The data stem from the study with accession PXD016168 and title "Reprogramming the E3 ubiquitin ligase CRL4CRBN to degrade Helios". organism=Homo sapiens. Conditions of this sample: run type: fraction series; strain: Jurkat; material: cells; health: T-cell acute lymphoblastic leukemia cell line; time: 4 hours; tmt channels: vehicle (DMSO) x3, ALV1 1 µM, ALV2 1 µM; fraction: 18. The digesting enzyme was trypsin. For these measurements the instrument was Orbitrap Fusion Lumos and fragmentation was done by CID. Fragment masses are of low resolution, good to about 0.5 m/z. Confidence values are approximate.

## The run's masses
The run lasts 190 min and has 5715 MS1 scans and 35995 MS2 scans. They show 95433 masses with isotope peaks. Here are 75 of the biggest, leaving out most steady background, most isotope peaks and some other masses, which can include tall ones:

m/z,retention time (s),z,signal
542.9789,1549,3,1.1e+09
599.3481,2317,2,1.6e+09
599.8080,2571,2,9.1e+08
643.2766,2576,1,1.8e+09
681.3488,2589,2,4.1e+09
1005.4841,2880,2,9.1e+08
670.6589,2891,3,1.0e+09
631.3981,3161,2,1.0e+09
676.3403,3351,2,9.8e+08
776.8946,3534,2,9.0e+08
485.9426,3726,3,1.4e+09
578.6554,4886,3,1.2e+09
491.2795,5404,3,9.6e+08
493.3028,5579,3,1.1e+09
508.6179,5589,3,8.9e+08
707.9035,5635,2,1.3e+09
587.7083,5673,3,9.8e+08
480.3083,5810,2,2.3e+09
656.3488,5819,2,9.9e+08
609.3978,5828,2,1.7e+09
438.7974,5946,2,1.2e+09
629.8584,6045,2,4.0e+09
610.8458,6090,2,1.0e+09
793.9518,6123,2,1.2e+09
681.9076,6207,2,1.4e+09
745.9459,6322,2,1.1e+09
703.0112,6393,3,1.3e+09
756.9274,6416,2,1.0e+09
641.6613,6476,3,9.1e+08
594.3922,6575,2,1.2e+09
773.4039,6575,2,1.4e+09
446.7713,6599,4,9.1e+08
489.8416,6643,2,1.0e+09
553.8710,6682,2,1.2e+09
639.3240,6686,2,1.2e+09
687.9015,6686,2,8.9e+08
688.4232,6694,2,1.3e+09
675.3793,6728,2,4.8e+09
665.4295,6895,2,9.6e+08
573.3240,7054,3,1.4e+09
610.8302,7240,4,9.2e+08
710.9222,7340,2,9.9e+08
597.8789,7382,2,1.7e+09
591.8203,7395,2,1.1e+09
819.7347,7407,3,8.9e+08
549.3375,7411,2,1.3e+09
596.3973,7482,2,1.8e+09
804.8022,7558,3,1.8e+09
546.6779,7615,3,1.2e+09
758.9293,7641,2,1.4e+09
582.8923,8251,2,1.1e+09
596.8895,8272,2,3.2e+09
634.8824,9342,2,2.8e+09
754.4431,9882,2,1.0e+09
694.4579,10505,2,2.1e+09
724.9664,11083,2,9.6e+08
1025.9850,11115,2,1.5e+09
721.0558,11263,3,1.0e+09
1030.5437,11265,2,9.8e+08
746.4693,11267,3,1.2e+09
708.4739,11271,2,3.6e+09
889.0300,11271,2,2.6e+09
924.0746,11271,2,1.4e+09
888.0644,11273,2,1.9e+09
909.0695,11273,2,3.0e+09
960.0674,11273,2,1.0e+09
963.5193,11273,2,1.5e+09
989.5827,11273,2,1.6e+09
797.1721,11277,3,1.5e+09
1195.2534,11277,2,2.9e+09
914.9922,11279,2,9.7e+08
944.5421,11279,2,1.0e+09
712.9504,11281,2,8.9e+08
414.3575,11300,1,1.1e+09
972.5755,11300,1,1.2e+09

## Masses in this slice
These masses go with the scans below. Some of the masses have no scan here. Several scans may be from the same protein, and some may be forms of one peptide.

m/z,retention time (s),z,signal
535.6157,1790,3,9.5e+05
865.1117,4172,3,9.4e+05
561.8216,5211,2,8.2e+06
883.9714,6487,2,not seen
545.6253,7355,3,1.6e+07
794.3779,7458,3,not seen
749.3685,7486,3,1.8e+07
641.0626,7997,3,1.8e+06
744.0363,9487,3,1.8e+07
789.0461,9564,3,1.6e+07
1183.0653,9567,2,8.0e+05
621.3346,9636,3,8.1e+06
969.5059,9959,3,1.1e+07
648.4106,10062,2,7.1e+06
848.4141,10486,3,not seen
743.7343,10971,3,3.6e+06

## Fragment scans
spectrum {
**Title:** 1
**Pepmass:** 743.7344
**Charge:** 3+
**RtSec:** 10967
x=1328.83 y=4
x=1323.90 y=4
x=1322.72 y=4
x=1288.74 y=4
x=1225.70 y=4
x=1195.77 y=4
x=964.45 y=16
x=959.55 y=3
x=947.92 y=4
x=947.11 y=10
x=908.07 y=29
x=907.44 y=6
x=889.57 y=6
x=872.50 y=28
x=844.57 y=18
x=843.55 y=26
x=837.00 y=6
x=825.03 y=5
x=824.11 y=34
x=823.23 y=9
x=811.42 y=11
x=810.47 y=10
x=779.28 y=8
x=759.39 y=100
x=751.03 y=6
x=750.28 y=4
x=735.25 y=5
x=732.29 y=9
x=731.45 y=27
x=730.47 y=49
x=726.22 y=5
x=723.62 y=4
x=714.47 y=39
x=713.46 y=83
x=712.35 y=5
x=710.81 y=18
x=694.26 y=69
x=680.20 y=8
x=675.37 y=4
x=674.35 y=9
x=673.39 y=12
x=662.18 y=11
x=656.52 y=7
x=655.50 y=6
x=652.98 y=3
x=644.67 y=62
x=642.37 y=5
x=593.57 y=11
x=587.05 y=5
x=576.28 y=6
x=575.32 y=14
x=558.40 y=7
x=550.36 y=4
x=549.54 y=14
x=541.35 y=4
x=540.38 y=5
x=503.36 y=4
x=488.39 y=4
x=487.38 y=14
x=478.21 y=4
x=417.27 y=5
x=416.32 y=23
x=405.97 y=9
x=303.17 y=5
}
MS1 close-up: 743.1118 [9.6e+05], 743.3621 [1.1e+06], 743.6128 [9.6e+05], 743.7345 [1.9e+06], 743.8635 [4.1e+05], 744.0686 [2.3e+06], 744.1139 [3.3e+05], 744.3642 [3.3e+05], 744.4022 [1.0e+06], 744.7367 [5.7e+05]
Annotated peaks: y15++ = 759.39 | b4+ = 713.46 | b11++ = 694.26 | b10++ = 644.67 | y7+ = 730.47 | b4+ isotope = 714.47 | y7+ isotope = 731.45 | y8+ = 843.55 | y3+ or b1+ = 416.32 | y8+ isotope = 844.57 | y14++ = 710.81 | b17++ = 964.45 | y4+ = 487.38 | y6+ = 673.39 | y13++ = 662.18 | b5+ = 810.47 | b5++ = 405.97 | b13++ = 779.28 | y5+ = 558.40 | y6-H2O+ = 655.50 | b6-H2O+ = 889.57 | y7-H2O+ = 712.35 | b9++ = 587.05 | y2+ = 303.17 | b3+ = 642.37 | y5-H2O+ = 540.38 | y4+ isotope = 488.39 | y13+ = 1322.72 | y12+ = 1225.70 | y13-H2O++ = 652.98
First choice: [TMT6plex]-WPEAPPPPADVLGDAALQR (99%)
From: Programmed cell death protein 7 (PDCD7, Q8N8D1)

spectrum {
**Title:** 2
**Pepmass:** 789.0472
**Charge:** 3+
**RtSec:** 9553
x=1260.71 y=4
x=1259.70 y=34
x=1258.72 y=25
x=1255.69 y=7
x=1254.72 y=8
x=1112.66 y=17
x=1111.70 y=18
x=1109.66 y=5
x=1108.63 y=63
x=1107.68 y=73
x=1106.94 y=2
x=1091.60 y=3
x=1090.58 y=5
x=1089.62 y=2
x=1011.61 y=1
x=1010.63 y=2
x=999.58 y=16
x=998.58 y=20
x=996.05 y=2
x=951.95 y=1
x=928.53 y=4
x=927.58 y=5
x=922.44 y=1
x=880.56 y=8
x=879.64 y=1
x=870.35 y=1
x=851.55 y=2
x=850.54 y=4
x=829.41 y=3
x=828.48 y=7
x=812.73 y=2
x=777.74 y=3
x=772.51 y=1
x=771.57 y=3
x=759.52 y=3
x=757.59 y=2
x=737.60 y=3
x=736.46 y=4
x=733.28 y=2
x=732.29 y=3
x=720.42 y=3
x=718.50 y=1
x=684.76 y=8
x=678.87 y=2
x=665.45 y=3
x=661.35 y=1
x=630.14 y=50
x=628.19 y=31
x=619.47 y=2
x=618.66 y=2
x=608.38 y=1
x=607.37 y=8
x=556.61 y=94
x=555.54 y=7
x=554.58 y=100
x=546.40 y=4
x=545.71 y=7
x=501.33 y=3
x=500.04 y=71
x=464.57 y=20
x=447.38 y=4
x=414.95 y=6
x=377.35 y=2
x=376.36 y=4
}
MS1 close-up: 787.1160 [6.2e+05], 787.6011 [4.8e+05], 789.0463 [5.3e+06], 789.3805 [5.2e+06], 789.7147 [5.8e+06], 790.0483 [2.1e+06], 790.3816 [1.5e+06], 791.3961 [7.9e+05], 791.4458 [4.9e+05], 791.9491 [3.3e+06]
Annotated peaks: y7++ = 554.58 | b8++ = 556.61 | y7+ = 1107.68 | b7++ = 500.04 | y7+ isotope = 1108.63 | b9++ = 630.14 | y8++ = 628.19 | b9+ = 1258.72 | b7+ = 998.58 | b6++ = 464.57 | b8+ = 1111.70 | y3+ = 607.37 | y8+ = 1254.72 | b5+ = 828.48 | y8+ isotope = 1255.69 | y7-NH3+ = 1090.58 | b6+ = 927.58 | y1+ = 376.36 | y4+ = 736.46 | y5+ = 850.54 | y7-NH3+ isotope = 1091.60 | b5+ isotope = 829.41 | b4+ = 665.45 | y5+ isotope = 851.55 | y6+ = 1010.63 | y6+ isotope = 1011.61 | y3+ isotope = 608.38
First choice: [TMT6plex]-GC[Carbamidomethyl]SMYVALFPC[Carbamidomethyl]NEC[Carbamidomethyl]AK[TMT6plex] (99%)
From: Deoxycytidylate deaminase (DCTD, P32321)

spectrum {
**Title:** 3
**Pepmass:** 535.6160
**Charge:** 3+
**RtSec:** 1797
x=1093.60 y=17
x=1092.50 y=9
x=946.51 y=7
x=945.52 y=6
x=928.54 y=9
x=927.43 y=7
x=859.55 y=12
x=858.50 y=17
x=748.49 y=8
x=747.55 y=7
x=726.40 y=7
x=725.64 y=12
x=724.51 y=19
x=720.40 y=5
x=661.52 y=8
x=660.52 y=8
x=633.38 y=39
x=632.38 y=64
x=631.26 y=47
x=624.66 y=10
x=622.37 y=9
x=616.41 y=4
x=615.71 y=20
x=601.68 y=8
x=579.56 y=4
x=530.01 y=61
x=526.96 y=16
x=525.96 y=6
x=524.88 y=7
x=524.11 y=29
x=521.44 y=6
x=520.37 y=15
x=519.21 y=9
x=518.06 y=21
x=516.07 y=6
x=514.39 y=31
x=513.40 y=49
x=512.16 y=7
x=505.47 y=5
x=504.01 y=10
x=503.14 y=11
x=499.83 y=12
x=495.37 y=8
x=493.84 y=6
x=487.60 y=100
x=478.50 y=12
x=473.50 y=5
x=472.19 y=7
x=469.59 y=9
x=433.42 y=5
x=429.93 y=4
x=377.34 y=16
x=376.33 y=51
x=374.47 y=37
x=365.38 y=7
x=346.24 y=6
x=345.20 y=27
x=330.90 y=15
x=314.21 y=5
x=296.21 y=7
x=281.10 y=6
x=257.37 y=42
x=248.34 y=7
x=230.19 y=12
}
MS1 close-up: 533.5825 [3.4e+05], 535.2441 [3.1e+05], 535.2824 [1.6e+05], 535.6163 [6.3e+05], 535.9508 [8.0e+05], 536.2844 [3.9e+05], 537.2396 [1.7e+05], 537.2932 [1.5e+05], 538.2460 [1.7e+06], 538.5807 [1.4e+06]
Annotated peaks: y6++ = 487.60 | b4+ = 632.38 | prec-H2O+++ = 530.01 | y1+ = 376.33 | y2+ = 513.40 | y9++ = 631.26 | y2++ = 257.37 | y4++ = 374.47 | b1+ = 345.20 | b9++ = 615.71 | b6+ = 858.50 | y1+ isotope = 377.34 | y3++ = 330.90 | y6-H2O++ = 478.50 | b8+ = 1092.50 | y3+ = 660.52 | y2-H2O+ = 495.37 | b7-H2O+ = 927.43 | y4+ = 747.55 | b7+ = 945.52 | b7++ = 473.50
First choice: [TMT6plex]-N[Deamidated]GTEPESFHK[TMT6plex] (98%)
From: PAN2-PAN3 deadenylation complex catalytic subunit PAN2 (PAN2, Q504Q3)

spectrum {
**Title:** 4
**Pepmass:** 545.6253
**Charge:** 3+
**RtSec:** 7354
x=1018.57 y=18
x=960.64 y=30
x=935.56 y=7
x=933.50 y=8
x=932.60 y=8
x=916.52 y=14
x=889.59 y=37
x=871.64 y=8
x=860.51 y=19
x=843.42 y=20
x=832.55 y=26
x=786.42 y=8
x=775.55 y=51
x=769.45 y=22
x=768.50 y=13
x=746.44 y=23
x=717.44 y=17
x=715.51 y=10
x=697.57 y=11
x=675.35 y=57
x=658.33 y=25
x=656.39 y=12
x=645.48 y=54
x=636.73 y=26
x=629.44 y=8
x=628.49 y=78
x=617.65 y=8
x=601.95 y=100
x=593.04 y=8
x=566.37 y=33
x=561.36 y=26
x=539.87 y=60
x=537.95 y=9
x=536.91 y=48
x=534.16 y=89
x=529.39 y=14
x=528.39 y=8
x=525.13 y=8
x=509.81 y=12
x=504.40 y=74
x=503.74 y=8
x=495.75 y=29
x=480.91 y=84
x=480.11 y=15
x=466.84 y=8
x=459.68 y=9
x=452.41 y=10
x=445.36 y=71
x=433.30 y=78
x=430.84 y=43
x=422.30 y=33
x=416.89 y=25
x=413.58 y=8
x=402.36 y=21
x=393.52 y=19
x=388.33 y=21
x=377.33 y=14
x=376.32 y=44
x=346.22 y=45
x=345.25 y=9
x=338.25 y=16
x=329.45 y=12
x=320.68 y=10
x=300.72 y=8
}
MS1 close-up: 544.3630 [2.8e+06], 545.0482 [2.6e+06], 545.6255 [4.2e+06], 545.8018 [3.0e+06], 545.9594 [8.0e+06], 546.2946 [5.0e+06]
Annotated peaks: b9++ = 601.95 | b7++ = 480.91 | b3+ = 628.49 | y4+ = 433.30 | y10++ = 504.40 | b6++ = 445.36 | prec-H2O+++ = 539.87 | y6+ = 675.35 | b10++ = 645.48 | b4+ = 775.55 | y3+ = 346.22 | y9++ = 430.84 | b6+ = 889.59 | b7+ = 960.64 | b5+ = 832.55 | y5+ = 561.36 | y6-NH3+ = 658.33 | y7+ = 746.44 | y8++ = 402.36 | y9-NH3+ = 843.42 | y9+ = 860.51 | y6++ = 338.25 | b2+ = 529.39 | b3+ isotope = 629.44 | b6-H2O+ = 871.64 | b9-H2O++ = 593.04 | y8-NH3+ = 786.42
First choice: [TMT6plex]-IWVFGGANQSGNR (99%)
From: Rab9 effector protein with kelch motifs (RABEPK, Q7Z6M1)

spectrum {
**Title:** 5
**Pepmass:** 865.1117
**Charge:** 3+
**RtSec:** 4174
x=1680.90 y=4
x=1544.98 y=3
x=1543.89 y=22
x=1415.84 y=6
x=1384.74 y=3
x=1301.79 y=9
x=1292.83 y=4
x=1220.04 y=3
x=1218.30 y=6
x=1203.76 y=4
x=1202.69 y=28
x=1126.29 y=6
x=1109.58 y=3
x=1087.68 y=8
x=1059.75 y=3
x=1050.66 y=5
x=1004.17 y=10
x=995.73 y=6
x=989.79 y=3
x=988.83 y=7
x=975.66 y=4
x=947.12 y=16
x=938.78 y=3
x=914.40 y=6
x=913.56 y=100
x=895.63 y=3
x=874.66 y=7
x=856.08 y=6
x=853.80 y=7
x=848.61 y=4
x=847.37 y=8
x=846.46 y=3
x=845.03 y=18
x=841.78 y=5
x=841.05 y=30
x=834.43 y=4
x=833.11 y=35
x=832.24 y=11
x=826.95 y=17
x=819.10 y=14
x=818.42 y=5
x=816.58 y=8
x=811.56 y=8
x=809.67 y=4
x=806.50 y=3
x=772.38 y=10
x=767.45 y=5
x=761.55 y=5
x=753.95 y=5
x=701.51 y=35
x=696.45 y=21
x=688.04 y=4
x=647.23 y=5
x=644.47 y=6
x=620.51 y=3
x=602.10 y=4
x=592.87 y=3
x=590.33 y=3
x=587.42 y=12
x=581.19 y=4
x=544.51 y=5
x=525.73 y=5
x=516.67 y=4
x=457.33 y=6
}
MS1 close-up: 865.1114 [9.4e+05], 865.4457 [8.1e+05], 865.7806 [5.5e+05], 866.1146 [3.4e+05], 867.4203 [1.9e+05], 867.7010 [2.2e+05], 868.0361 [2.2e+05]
Annotated peaks: y8+ = 913.56 | y6+ = 701.51 | b14++ = 841.05 | b10+ = 1202.69 | b13+ = 1543.89 | y12++ = 696.45 | b16++ = 947.12 | y4+ = 587.42 | b14-H2O++ = 832.24 | b13++ = 772.38 | b18++ = 1004.17 | b11+ = 1301.79 | b9+ = 1087.68 | y7+ = 816.58 | b7+ = 874.66 | b12+ = 1415.84 | y21++ = 1126.29 | y8+ isotope = 914.40 | y8++ = 457.33 | y5+ = 644.47 | y9+ = 1050.66 | b6+ = 761.55 | y13++ = 753.95 | b17++ = 975.66 | b14+ = 1680.90 | y11+ = 1292.83 | b10+ isotope = 1203.76 | y8-H2O+ = 895.63 | b21++ = 1109.58 | b3+ = 590.33 | b13+ isotope = 1544.98
First choice: [TMT6plex]-ISC[Carbamidomethyl]GGGINVDVNQHPDGGPGGK[TMT6plex] (99%)
From: Zinc finger protein 503 (ZNF503, Q96F45)

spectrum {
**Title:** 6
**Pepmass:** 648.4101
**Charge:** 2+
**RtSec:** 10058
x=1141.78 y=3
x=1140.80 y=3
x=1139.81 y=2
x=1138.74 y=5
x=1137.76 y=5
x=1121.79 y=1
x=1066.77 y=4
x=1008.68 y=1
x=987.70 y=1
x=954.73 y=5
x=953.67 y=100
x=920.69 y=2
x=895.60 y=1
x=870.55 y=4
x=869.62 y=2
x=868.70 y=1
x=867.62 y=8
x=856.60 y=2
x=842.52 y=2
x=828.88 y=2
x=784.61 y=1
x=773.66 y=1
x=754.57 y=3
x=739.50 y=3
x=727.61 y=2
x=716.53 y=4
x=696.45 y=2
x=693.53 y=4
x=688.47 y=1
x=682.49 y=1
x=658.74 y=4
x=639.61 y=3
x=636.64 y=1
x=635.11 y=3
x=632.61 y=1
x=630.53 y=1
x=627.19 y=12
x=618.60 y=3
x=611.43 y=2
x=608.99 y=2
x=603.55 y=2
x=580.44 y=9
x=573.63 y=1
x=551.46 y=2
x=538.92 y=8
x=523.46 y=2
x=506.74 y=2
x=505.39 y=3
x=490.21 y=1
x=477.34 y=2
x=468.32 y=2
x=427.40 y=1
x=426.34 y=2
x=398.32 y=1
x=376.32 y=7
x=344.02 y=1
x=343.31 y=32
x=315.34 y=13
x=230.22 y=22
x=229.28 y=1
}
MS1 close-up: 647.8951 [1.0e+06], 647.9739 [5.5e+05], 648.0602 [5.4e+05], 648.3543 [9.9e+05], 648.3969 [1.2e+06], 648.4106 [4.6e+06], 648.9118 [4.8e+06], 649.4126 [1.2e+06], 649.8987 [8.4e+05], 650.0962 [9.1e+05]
Annotated peaks: y6+ = 953.67 | b1+ = 343.31 | a1+ = 315.34 | y3+ = 580.44 | y1+ = 376.32 | y6+ isotope = 954.73 | b4+ = 716.53 | y4+ = 693.53 | prec-H2O++ = 639.61 | y2-H2O+ = 505.39 | y6++ = 477.34 | b6+ = 920.69 | y2+ = 523.46
First choice: [TMT6plex]-IPYLGFK[TMT6plex] (99%)
From: AT-rich interactive domain-containing protein 5B (ARID5B, Q14865)

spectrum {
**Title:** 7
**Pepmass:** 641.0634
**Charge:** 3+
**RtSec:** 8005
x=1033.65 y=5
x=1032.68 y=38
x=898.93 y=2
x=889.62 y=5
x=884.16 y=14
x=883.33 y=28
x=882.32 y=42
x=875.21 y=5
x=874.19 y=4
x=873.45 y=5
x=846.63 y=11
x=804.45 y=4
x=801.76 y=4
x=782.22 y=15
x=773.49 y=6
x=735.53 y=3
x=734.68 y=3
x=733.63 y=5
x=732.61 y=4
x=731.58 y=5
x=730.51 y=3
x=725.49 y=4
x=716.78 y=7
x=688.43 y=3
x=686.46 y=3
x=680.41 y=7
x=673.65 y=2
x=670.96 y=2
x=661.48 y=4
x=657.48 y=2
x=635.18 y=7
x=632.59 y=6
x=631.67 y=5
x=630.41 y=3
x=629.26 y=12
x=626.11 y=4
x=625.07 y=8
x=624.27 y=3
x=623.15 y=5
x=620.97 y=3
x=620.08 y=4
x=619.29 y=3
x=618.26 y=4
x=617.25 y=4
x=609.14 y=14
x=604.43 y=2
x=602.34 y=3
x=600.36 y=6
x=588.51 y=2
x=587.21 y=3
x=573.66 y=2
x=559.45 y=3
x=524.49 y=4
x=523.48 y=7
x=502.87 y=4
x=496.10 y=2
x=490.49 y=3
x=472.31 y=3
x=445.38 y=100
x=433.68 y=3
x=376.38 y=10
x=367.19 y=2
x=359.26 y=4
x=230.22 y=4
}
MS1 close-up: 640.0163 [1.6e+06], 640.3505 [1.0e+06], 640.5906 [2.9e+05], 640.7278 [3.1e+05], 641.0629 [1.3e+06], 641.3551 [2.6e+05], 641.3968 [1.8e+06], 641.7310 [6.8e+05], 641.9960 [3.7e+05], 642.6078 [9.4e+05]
Annotated peaks: y4++ = 445.38 | b7+ = 1032.68 | y10++ = 782.22 | y1+ = 376.38 | b3+ = 600.36 | b7+ isotope = 1033.65 | y2+ = 733.63 | y4+ = 889.62 | y5++ = 502.87 | b5+ = 804.45 | y8++ = 661.48 | y9++ = 725.49 | b2+ = 472.31 | y6++ = 559.45 | b4+ = 657.48
First choice: [TMT6plex]-ELQGFLDGVK[TMT6plex]K[TMT6plex] (99%)
From: Negative elongation factor B (NELFB, Q8WX92)

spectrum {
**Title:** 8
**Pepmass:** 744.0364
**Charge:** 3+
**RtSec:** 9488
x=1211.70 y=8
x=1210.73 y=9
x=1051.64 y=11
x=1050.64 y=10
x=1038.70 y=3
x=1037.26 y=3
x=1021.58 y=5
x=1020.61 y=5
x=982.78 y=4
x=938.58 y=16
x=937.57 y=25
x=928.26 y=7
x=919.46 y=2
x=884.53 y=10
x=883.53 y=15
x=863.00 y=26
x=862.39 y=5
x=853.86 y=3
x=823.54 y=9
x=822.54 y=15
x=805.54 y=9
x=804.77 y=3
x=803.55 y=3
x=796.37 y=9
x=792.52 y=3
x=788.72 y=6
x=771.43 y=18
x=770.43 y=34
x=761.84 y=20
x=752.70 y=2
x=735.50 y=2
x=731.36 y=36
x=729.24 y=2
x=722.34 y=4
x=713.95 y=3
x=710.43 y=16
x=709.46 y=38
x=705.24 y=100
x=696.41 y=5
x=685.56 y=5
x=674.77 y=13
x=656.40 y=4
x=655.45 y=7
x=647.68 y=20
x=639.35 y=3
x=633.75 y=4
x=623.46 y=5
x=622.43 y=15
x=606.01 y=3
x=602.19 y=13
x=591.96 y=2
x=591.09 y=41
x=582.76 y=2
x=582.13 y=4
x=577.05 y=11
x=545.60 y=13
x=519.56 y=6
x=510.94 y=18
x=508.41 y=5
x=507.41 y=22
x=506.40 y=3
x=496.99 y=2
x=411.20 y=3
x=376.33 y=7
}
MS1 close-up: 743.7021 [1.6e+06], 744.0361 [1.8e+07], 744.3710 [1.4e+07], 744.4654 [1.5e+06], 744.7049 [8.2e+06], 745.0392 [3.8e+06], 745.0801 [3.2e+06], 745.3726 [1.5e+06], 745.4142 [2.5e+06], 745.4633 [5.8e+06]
Annotated peaks: b9++ = 705.24 | b7++ = 591.09 | y4+ = 709.46 | y10++ = 731.36 | b4+ = 770.43 | y6+ = 937.57 | y2+ = 507.41 | b8++ = 647.68 | b10++ = 761.84 | b4+ isotope = 771.43 | b6++ = 510.94 | y6+ isotope = 938.58 | y4+ isotope = 710.43 | b5+ = 883.53 | y3+ = 622.43 | y5+ = 822.54 | y9++ = 674.77 | y7+ = 1050.64 | b5+ isotope = 884.53 | y5+ isotope = 823.54 | y8+ = 1210.73 | y8+ isotope = 1211.70 | b3+ = 655.45 | y1+ = 376.33 | b6+ = 1020.61 | y2+ isotope = 508.41 | b12++ = 862.39 | y3+ isotope = 623.46 | y8++ = 606.01
First choice: [TMT6plex]-FYDDLHC[Carbamidomethyl]IDISDMK[TMT6plex] (99%)
From: Rab9 effector protein with kelch motifs (RABEPK, Q7Z6M1)

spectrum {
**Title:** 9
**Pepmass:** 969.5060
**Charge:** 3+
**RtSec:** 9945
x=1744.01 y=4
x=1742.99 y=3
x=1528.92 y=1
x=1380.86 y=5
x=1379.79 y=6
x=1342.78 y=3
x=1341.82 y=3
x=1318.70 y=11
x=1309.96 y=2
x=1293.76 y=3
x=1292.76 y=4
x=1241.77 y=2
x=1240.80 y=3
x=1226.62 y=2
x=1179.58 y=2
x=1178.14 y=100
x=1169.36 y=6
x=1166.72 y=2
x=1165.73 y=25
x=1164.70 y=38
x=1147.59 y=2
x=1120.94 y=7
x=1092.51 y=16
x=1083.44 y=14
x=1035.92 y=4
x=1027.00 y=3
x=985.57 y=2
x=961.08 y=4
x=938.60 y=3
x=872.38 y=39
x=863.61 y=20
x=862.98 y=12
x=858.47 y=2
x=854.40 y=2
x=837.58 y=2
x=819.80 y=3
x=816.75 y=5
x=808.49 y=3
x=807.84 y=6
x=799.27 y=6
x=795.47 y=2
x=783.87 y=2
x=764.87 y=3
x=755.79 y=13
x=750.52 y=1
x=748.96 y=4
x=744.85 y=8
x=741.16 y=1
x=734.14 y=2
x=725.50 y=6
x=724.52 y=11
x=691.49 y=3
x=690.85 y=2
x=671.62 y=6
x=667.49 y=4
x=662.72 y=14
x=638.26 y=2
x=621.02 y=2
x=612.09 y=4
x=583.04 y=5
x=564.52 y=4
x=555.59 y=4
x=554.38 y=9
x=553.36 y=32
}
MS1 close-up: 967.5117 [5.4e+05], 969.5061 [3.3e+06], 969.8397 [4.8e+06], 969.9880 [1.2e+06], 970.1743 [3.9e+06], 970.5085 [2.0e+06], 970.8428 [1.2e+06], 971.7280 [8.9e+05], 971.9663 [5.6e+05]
Annotated peaks: b13++ = 872.38 | y11+ = 1164.70 | y5+ = 553.36 | y11+ isotope = 1165.73 | b17++ = 1092.51 | b17-H2O++ = 1083.44 | b10-H2O++ = 662.72 | b13-H2O++ = 862.98 | y7+ = 724.52 | y5+ isotope = 554.38 | b18++ = 1120.94 | y13+ = 1379.79 | y7+ isotope = 725.50 | b10++ = 671.62 | y11++ = 583.04 | y13+ isotope = 1380.86 | y12+ = 1292.76 | b16++ = 1035.92 | b8++ = 564.52 | y6+ = 667.49 | b9+ = 1240.80 | b13+ = 1742.99 | y12+ isotope = 1293.76 | y9+ = 938.60 | b10+ = 1341.82 | b10+ isotope = 1342.78 | b9++ = 621.02 | y8+ = 837.58 | b9+ isotope = 1241.77
First choice: [TMT6plex]-LHVFDANTLTWSQPETLGNPPSPR (99%)
From: Rab9 effector protein with kelch motifs (RABEPK, Q7Z6M1)

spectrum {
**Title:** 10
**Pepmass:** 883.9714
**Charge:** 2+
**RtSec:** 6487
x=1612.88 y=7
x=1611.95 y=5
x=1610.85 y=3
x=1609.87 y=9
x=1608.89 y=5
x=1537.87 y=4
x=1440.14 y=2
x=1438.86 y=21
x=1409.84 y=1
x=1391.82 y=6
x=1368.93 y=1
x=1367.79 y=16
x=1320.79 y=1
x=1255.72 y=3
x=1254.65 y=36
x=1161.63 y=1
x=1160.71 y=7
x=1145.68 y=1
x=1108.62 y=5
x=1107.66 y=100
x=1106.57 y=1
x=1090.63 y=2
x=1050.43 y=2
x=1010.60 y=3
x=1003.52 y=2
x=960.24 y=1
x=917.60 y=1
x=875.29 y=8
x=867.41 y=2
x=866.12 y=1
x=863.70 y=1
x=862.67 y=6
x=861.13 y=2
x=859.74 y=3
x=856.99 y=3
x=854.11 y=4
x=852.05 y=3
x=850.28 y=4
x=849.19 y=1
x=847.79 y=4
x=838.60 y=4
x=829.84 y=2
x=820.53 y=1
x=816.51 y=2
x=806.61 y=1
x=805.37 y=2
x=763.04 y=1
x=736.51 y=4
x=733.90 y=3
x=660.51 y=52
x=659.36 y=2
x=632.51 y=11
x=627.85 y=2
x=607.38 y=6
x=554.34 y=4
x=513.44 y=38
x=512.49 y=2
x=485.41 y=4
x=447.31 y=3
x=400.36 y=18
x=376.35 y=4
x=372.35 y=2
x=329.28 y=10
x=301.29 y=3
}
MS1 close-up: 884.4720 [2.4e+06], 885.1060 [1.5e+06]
Relative to scan 2, this peptide measures about 598.19 Da lighter. The peaks in common include that scan's y1+, y3+, y4+, y6+, y7+, y7++, y8+ and y8++. Moved by the same mass: scan 2's b6+ to 329.28 (b1+ here), b7+ to 400.36 (b2+ here), b8+ to 513.44 (b3+ here), b9+ to 660.51 (b4+ here).
Annotated peaks: y7+ = 1107.66 | b4+ = 660.51 | b3+ = 513.44 | y8+ = 1254.65 | y10+ = 1438.86 | b2+ = 400.36 | y9+ = 1367.79 | a4+ = 632.51 | b1+ = 329.28 | prec-H2O++ = 875.29 | b8+ = 1160.71 | y3+ = 607.38 | b10+ = 1391.82 | y7+ isotope = 1108.62 | y1+ = 376.35 | a3+ = 485.41 | y4+ = 736.51 | y7++ = 554.34 | a1+ = 301.29 | y6+ = 1010.60 | y2+ = 447.31 | y8+ isotope = 1255.72 | y8++ = 627.85 | a2+ = 372.35 | y7-NH3+ = 1090.63 | b6+ = 917.60 | y9+ isotope = 1368.93 | b8+ isotope = 1161.63
First choice: [TMT6plex]-VALFPC[Carbamidomethyl]NEC[Carbamidomethyl]AK[TMT6plex] (99%)
From: Deoxycytidylate deaminase (DCTD, P32321)

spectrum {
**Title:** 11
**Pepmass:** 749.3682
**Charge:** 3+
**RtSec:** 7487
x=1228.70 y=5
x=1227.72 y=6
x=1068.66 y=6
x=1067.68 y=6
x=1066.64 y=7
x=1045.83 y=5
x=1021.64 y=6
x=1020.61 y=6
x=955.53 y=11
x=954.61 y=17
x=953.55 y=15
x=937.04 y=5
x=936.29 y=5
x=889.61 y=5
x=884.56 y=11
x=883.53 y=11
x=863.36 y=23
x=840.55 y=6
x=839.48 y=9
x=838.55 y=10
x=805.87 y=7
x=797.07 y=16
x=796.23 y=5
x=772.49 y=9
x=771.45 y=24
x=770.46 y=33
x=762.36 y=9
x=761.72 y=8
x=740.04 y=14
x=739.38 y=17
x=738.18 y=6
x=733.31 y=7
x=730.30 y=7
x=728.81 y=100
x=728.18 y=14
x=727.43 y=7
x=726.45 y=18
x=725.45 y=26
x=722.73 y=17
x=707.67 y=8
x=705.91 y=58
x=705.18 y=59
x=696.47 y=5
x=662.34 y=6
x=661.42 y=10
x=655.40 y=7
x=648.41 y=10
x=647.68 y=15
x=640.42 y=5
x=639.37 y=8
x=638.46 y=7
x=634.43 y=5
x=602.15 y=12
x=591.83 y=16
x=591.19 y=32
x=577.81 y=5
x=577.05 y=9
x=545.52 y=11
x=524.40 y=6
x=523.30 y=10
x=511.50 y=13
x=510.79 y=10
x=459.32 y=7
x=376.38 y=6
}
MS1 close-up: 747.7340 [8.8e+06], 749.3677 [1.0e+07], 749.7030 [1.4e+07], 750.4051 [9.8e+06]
Against scan 8, the neutral mass is about 16.00 Da heavier. Shared peaks include scan 8's b5+, b6+, b6++, b7++, b8++, b9++, b10++ and y1+. Shifted by that mass: scan 8's y2+ to 523.30, y3+ to 638.46, y4+ to 725.45, y5+ to 838.55, y6+ to 953.55.
Annotated peaks: b9++ = 705.18 | b4+ = 770.46 | b7++ = 591.19 | y4+ = 725.45 | y6+ = 953.55 | b8++ = 647.68 | b5+ = 883.53 | y5+ = 838.55 | y2+ = 523.30 | b6++ = 510.79 | b10++ = 761.72 | y3+ = 638.46 | y7+ = 1066.64 | b3+ = 655.40 | y1+ = 376.38 | b6+ = 1020.61
First choice: [TMT6plex]-FYDDLHC[Carbamidomethyl]IDISDM[Oxidation]K[TMT6plex] (99%)
From: Rab9 effector protein with kelch motifs (RABEPK, Q7Z6M1)

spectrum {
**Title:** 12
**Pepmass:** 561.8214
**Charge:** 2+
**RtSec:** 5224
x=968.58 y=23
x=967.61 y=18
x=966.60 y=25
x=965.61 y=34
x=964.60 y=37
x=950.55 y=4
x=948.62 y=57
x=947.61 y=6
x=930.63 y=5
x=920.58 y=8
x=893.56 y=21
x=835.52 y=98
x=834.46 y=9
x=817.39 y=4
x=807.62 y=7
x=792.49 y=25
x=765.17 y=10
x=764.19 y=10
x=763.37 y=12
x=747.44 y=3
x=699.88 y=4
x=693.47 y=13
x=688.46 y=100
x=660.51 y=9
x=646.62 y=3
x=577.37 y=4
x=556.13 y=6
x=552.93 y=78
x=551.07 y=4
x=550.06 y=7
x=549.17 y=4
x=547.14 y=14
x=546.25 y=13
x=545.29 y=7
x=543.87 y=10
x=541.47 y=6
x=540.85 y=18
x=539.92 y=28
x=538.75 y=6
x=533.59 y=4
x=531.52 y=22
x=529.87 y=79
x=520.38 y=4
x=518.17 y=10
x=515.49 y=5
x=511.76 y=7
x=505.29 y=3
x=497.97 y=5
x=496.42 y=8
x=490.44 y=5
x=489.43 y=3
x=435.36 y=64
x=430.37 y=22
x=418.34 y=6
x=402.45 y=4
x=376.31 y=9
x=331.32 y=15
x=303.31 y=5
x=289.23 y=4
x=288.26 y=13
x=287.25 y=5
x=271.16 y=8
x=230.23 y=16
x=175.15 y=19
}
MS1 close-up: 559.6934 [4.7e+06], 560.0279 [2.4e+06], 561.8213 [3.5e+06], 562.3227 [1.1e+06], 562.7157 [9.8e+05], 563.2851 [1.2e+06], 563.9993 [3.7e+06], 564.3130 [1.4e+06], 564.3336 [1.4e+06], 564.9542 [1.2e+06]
Annotated peaks: b4+ = 688.46 | b5+ = 835.52 | prec-H2O++ = 552.93 | y3+ = 435.36 | b6+ = 948.62 | y6+ = 792.49 | a3+ = 531.52 | b2+ = 430.37 | y1+ = 175.15 | b1+ = 331.32 | y2+ = 288.26 | y5+ = 693.47 | y2-NH3+ = 271.16 | a6+ = 920.58 | a5+ = 807.62 | b3-H2O+ = 541.47 | y3-NH3+ = 418.34 | b6-H2O+ = 930.63 | a1+ = 303.31 | a2+ = 402.45
First choice: [TMT6plex]-TVEEFLR (90%)
From: 2'-5'-oligoadenylate synthase-like protein (OASL, Q15646)

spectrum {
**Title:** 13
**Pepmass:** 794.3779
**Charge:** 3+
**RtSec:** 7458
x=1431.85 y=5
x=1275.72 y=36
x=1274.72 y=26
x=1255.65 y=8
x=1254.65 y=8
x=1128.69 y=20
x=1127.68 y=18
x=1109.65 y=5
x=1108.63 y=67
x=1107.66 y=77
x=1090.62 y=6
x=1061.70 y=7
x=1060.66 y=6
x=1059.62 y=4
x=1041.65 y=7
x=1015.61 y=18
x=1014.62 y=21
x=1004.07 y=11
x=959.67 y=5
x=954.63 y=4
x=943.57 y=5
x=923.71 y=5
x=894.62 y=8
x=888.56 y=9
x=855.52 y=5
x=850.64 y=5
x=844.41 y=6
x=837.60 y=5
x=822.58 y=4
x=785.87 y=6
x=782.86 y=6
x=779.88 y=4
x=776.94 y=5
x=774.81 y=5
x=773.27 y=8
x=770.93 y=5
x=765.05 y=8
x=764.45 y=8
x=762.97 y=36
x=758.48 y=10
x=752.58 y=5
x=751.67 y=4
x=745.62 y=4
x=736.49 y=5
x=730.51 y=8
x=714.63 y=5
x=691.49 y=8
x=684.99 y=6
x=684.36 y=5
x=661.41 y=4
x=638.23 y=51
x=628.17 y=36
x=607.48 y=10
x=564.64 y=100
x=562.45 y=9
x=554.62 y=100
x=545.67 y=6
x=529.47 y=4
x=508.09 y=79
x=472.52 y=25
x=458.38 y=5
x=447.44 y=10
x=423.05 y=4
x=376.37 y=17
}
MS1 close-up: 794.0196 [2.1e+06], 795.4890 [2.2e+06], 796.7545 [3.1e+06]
Compared with scan 2, the neutral mass is about 15.99 Da heavier. Shared peaks include scan 2's y1+, y3+, y4+, y5+, y7+, y7++, y8+ and y8++. Shifted by that mass, divided by the ion's charge: that scan's b5+ to 844.41, b6+ to 943.57, b6++ to 472.52, b7+ to 1014.62, b7++ to 508.09.
Annotated peaks: y7++ = 554.62 | b8++ = 564.64 | b7++ = 508.09 | y7+ = 1107.66 | y7+ isotope = 1108.63 | b9++ = 638.23 | y8++ = 628.17 | b9+ = 1274.72 | b6++ = 472.52 | b7+ = 1014.62 | b8+ = 1127.68 | y1+ = 376.37 | y3+ = 607.48 | y2+ = 447.44 | y8+ = 1254.65 | y7-NH3+ = 1090.62 | b5+ = 844.41 | y5+ = 850.64 | y9++ = 684.36 | b6+ = 943.57 | y4+ = 736.49
First choice: [TMT6plex]-GC[Carbamidomethyl]SM[Oxidation]YVALFPC[Carbamidomethyl]NEC[Carbamidomethyl]AK[TMT6plex] (99%)
From: Deoxycytidylate deaminase (DCTD, P32321)

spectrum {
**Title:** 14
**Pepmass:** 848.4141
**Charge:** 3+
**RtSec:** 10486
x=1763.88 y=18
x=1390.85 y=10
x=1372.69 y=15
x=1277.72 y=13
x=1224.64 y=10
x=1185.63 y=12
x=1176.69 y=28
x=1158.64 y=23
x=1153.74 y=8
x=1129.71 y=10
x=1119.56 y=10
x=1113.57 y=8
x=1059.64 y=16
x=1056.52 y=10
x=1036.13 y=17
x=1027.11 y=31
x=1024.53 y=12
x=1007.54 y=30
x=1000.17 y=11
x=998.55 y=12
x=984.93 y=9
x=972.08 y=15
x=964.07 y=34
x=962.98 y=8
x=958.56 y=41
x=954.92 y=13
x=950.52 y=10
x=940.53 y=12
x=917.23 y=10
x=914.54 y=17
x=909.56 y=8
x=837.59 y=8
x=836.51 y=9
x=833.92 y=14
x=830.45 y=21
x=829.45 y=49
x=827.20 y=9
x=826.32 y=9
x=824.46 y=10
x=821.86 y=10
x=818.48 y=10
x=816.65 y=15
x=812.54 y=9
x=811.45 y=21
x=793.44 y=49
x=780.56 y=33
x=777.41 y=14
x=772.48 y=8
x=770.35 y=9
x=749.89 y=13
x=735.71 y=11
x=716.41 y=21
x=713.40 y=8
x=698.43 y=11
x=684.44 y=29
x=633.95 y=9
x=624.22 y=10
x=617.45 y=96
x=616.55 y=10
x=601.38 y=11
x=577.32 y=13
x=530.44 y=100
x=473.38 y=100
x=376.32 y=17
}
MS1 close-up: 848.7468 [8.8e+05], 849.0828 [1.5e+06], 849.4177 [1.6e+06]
Annotated peaks: y3+ = 530.44 | y2+ = 473.38 | y4+ = 617.45 | y12++ = 793.44 | b8+ = 829.45 | b9+ = 958.56 | b17++ = 964.07 | y5+ = 780.56 | b19-H2O++ = 1027.11 | b18++ = 1007.54 | y10++ = 684.44 | b11+ = 1176.69 | b11-H2O+ = 1158.64 | b8+ isotope = 830.45 | b7+ = 716.41 | b8-H2O+ = 811.45 | b16+ = 1763.88 | b19++ = 1036.13 | y14++ = 914.54 | y1+ = 376.32 | y15++ = 972.08 | b13-H2O+ = 1372.69 | y11++ = 749.89 | b12+ = 1277.72 | y8++ = 577.32 | b18-H2O++ = 998.55 | b9-H2O+ = 940.53 | y7+ = 1024.53 | b6+ = 601.38 | b7-H2O+ = 698.43 | y18++ = 1129.71 | b13+ = 1390.85 | b8-H2O+ isotope = 812.54 | y9++ = 633.95 | y15-H2O++ = 962.98 | y8+ = 1153.74 | y6+ = 909.56
First choice: SVVDSLDIESMTIEDEYSGPK[TMT6plex] (99%)
From: Serine/threonine-protein phosphatase 5 (PPP5C, P53041)

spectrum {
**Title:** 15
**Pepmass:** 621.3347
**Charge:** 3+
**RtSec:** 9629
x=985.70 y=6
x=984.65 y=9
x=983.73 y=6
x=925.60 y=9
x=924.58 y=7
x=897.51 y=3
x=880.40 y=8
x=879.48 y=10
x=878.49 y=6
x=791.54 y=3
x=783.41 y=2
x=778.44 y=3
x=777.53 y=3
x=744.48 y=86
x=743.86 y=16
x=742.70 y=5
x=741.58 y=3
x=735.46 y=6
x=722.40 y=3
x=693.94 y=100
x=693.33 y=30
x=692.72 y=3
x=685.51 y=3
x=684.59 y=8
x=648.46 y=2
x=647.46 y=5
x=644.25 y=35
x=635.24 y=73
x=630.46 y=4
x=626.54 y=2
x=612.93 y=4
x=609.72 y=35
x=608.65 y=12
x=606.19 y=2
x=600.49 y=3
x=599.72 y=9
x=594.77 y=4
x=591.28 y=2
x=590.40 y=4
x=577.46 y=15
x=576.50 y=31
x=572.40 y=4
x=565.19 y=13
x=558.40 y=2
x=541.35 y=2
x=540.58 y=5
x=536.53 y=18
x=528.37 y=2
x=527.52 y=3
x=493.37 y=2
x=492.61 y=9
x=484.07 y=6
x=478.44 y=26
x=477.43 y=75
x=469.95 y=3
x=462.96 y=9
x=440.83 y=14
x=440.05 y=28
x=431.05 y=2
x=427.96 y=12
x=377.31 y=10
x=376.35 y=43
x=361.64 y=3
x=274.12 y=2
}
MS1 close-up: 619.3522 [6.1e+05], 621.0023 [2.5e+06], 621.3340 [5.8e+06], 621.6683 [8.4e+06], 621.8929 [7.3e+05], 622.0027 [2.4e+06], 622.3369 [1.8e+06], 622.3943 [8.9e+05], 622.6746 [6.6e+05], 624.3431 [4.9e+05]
Annotated peaks: y2+ = 477.43 | y1+ = 376.35 | b10++ = 644.25 | y3+ = 576.50 | b11++ or y11-H2O++ = 693.33 | y2+ isotope = 478.44 | b7++ = 536.53 | b12++ = 743.86 | y3+ isotope = 577.46 | b8++ = 565.19 | b9++ = 608.65 | y1+ isotope = 377.31 | b6++ = 462.96 | b6+ = 924.58 | y4+ = 647.46 | y4-NH3+ = 630.46 | y7++ = 469.95 | b5+ = 777.53 | y6+ = 791.54 | y4+ isotope = 648.46
First choice: [TMT6plex]-NDFGNFFGSAVTK[TMT6plex] (99%)
From: Zinc finger CCCH domain-containing protein 7A (ZC3H7A, Q8IWR0)

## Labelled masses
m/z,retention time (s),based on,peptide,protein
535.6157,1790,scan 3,[TMT6plex]-N[Deamidated]GTEPESFHK[TMT6plex],PAN2
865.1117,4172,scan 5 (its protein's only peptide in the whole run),[TMT6plex]-ISC[Carbamidomethyl]GGGINVDVNQHPDGGPGGK[TMT6plex],ZNF503 (rests on one peptide)
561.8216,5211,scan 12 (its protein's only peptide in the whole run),[TMT6plex]-TVEEFLR,OASL (rests on one peptide)
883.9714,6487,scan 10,[TMT6plex]-VALFPC[Carbamidomethyl]NEC[Carbamidomethyl]AK[TMT6plex],DCTD
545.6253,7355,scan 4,[TMT6plex]-IWVFGGANQSGNR,RABEPK
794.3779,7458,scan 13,[TMT6plex]-GC[Carbamidomethyl]SM[Oxidation]YVALFPC[Carbamidomethyl]NEC[Carbamidomethyl]AK[TMT6plex],DCTD
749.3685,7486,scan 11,[TMT6plex]-FYDDLHC[Carbamidomethyl]IDISDM[Oxidation]K[TMT6plex],RABEPK
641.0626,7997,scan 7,[TMT6plex]-ELQGFLDGVK[TMT6plex]K[TMT6plex],NELFB
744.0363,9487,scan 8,[TMT6plex]-FYDDLHC[Carbamidomethyl]IDISDMK[TMT6plex],RABEPK
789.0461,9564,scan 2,[TMT6plex]-GC[Carbamidomethyl]SMYVALFPC[Carbamidomethyl]NEC[Carbamidomethyl]AK[TMT6plex],DCTD
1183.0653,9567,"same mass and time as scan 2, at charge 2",[TMT6plex]-GC[Carbamidomethyl]SMYVALFPC[Carbamidomethyl]NEC[Carbamidomethyl]AK[TMT6plex],DCTD
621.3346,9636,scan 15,[TMT6plex]-NDFGNFFGSAVTK[TMT6plex],ZC3H7A
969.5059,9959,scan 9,[TMT6plex]-LHVFDANTLTWSQPETLGNPPSPR,RABEPK
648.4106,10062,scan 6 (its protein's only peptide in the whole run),[TMT6plex]-IPYLGFK[TMT6plex],ARID5B (rests on one peptide)
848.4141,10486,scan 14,SVVDSLDIESMTIEDEYSGPK[TMT6plex],PPP5C
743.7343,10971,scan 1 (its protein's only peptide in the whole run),[TMT6plex]-WPEAPPPPADVLGDAALQR,PDCD7 (rests on one peptide)

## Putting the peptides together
- Scans 2, 10 and 13: 2 peptides of Deoxycytidylate deaminase (DCTD, P32321). These scans cover residues 100-115 of its 178 residues.
- Scans 4, 8, 9 and 11: 3 peptides of Rab9 effector protein with kelch motifs (RABEPK, Q7Z6M1). These scans cover residues 101-113, 170-193 and 216-229 of its 372 residues.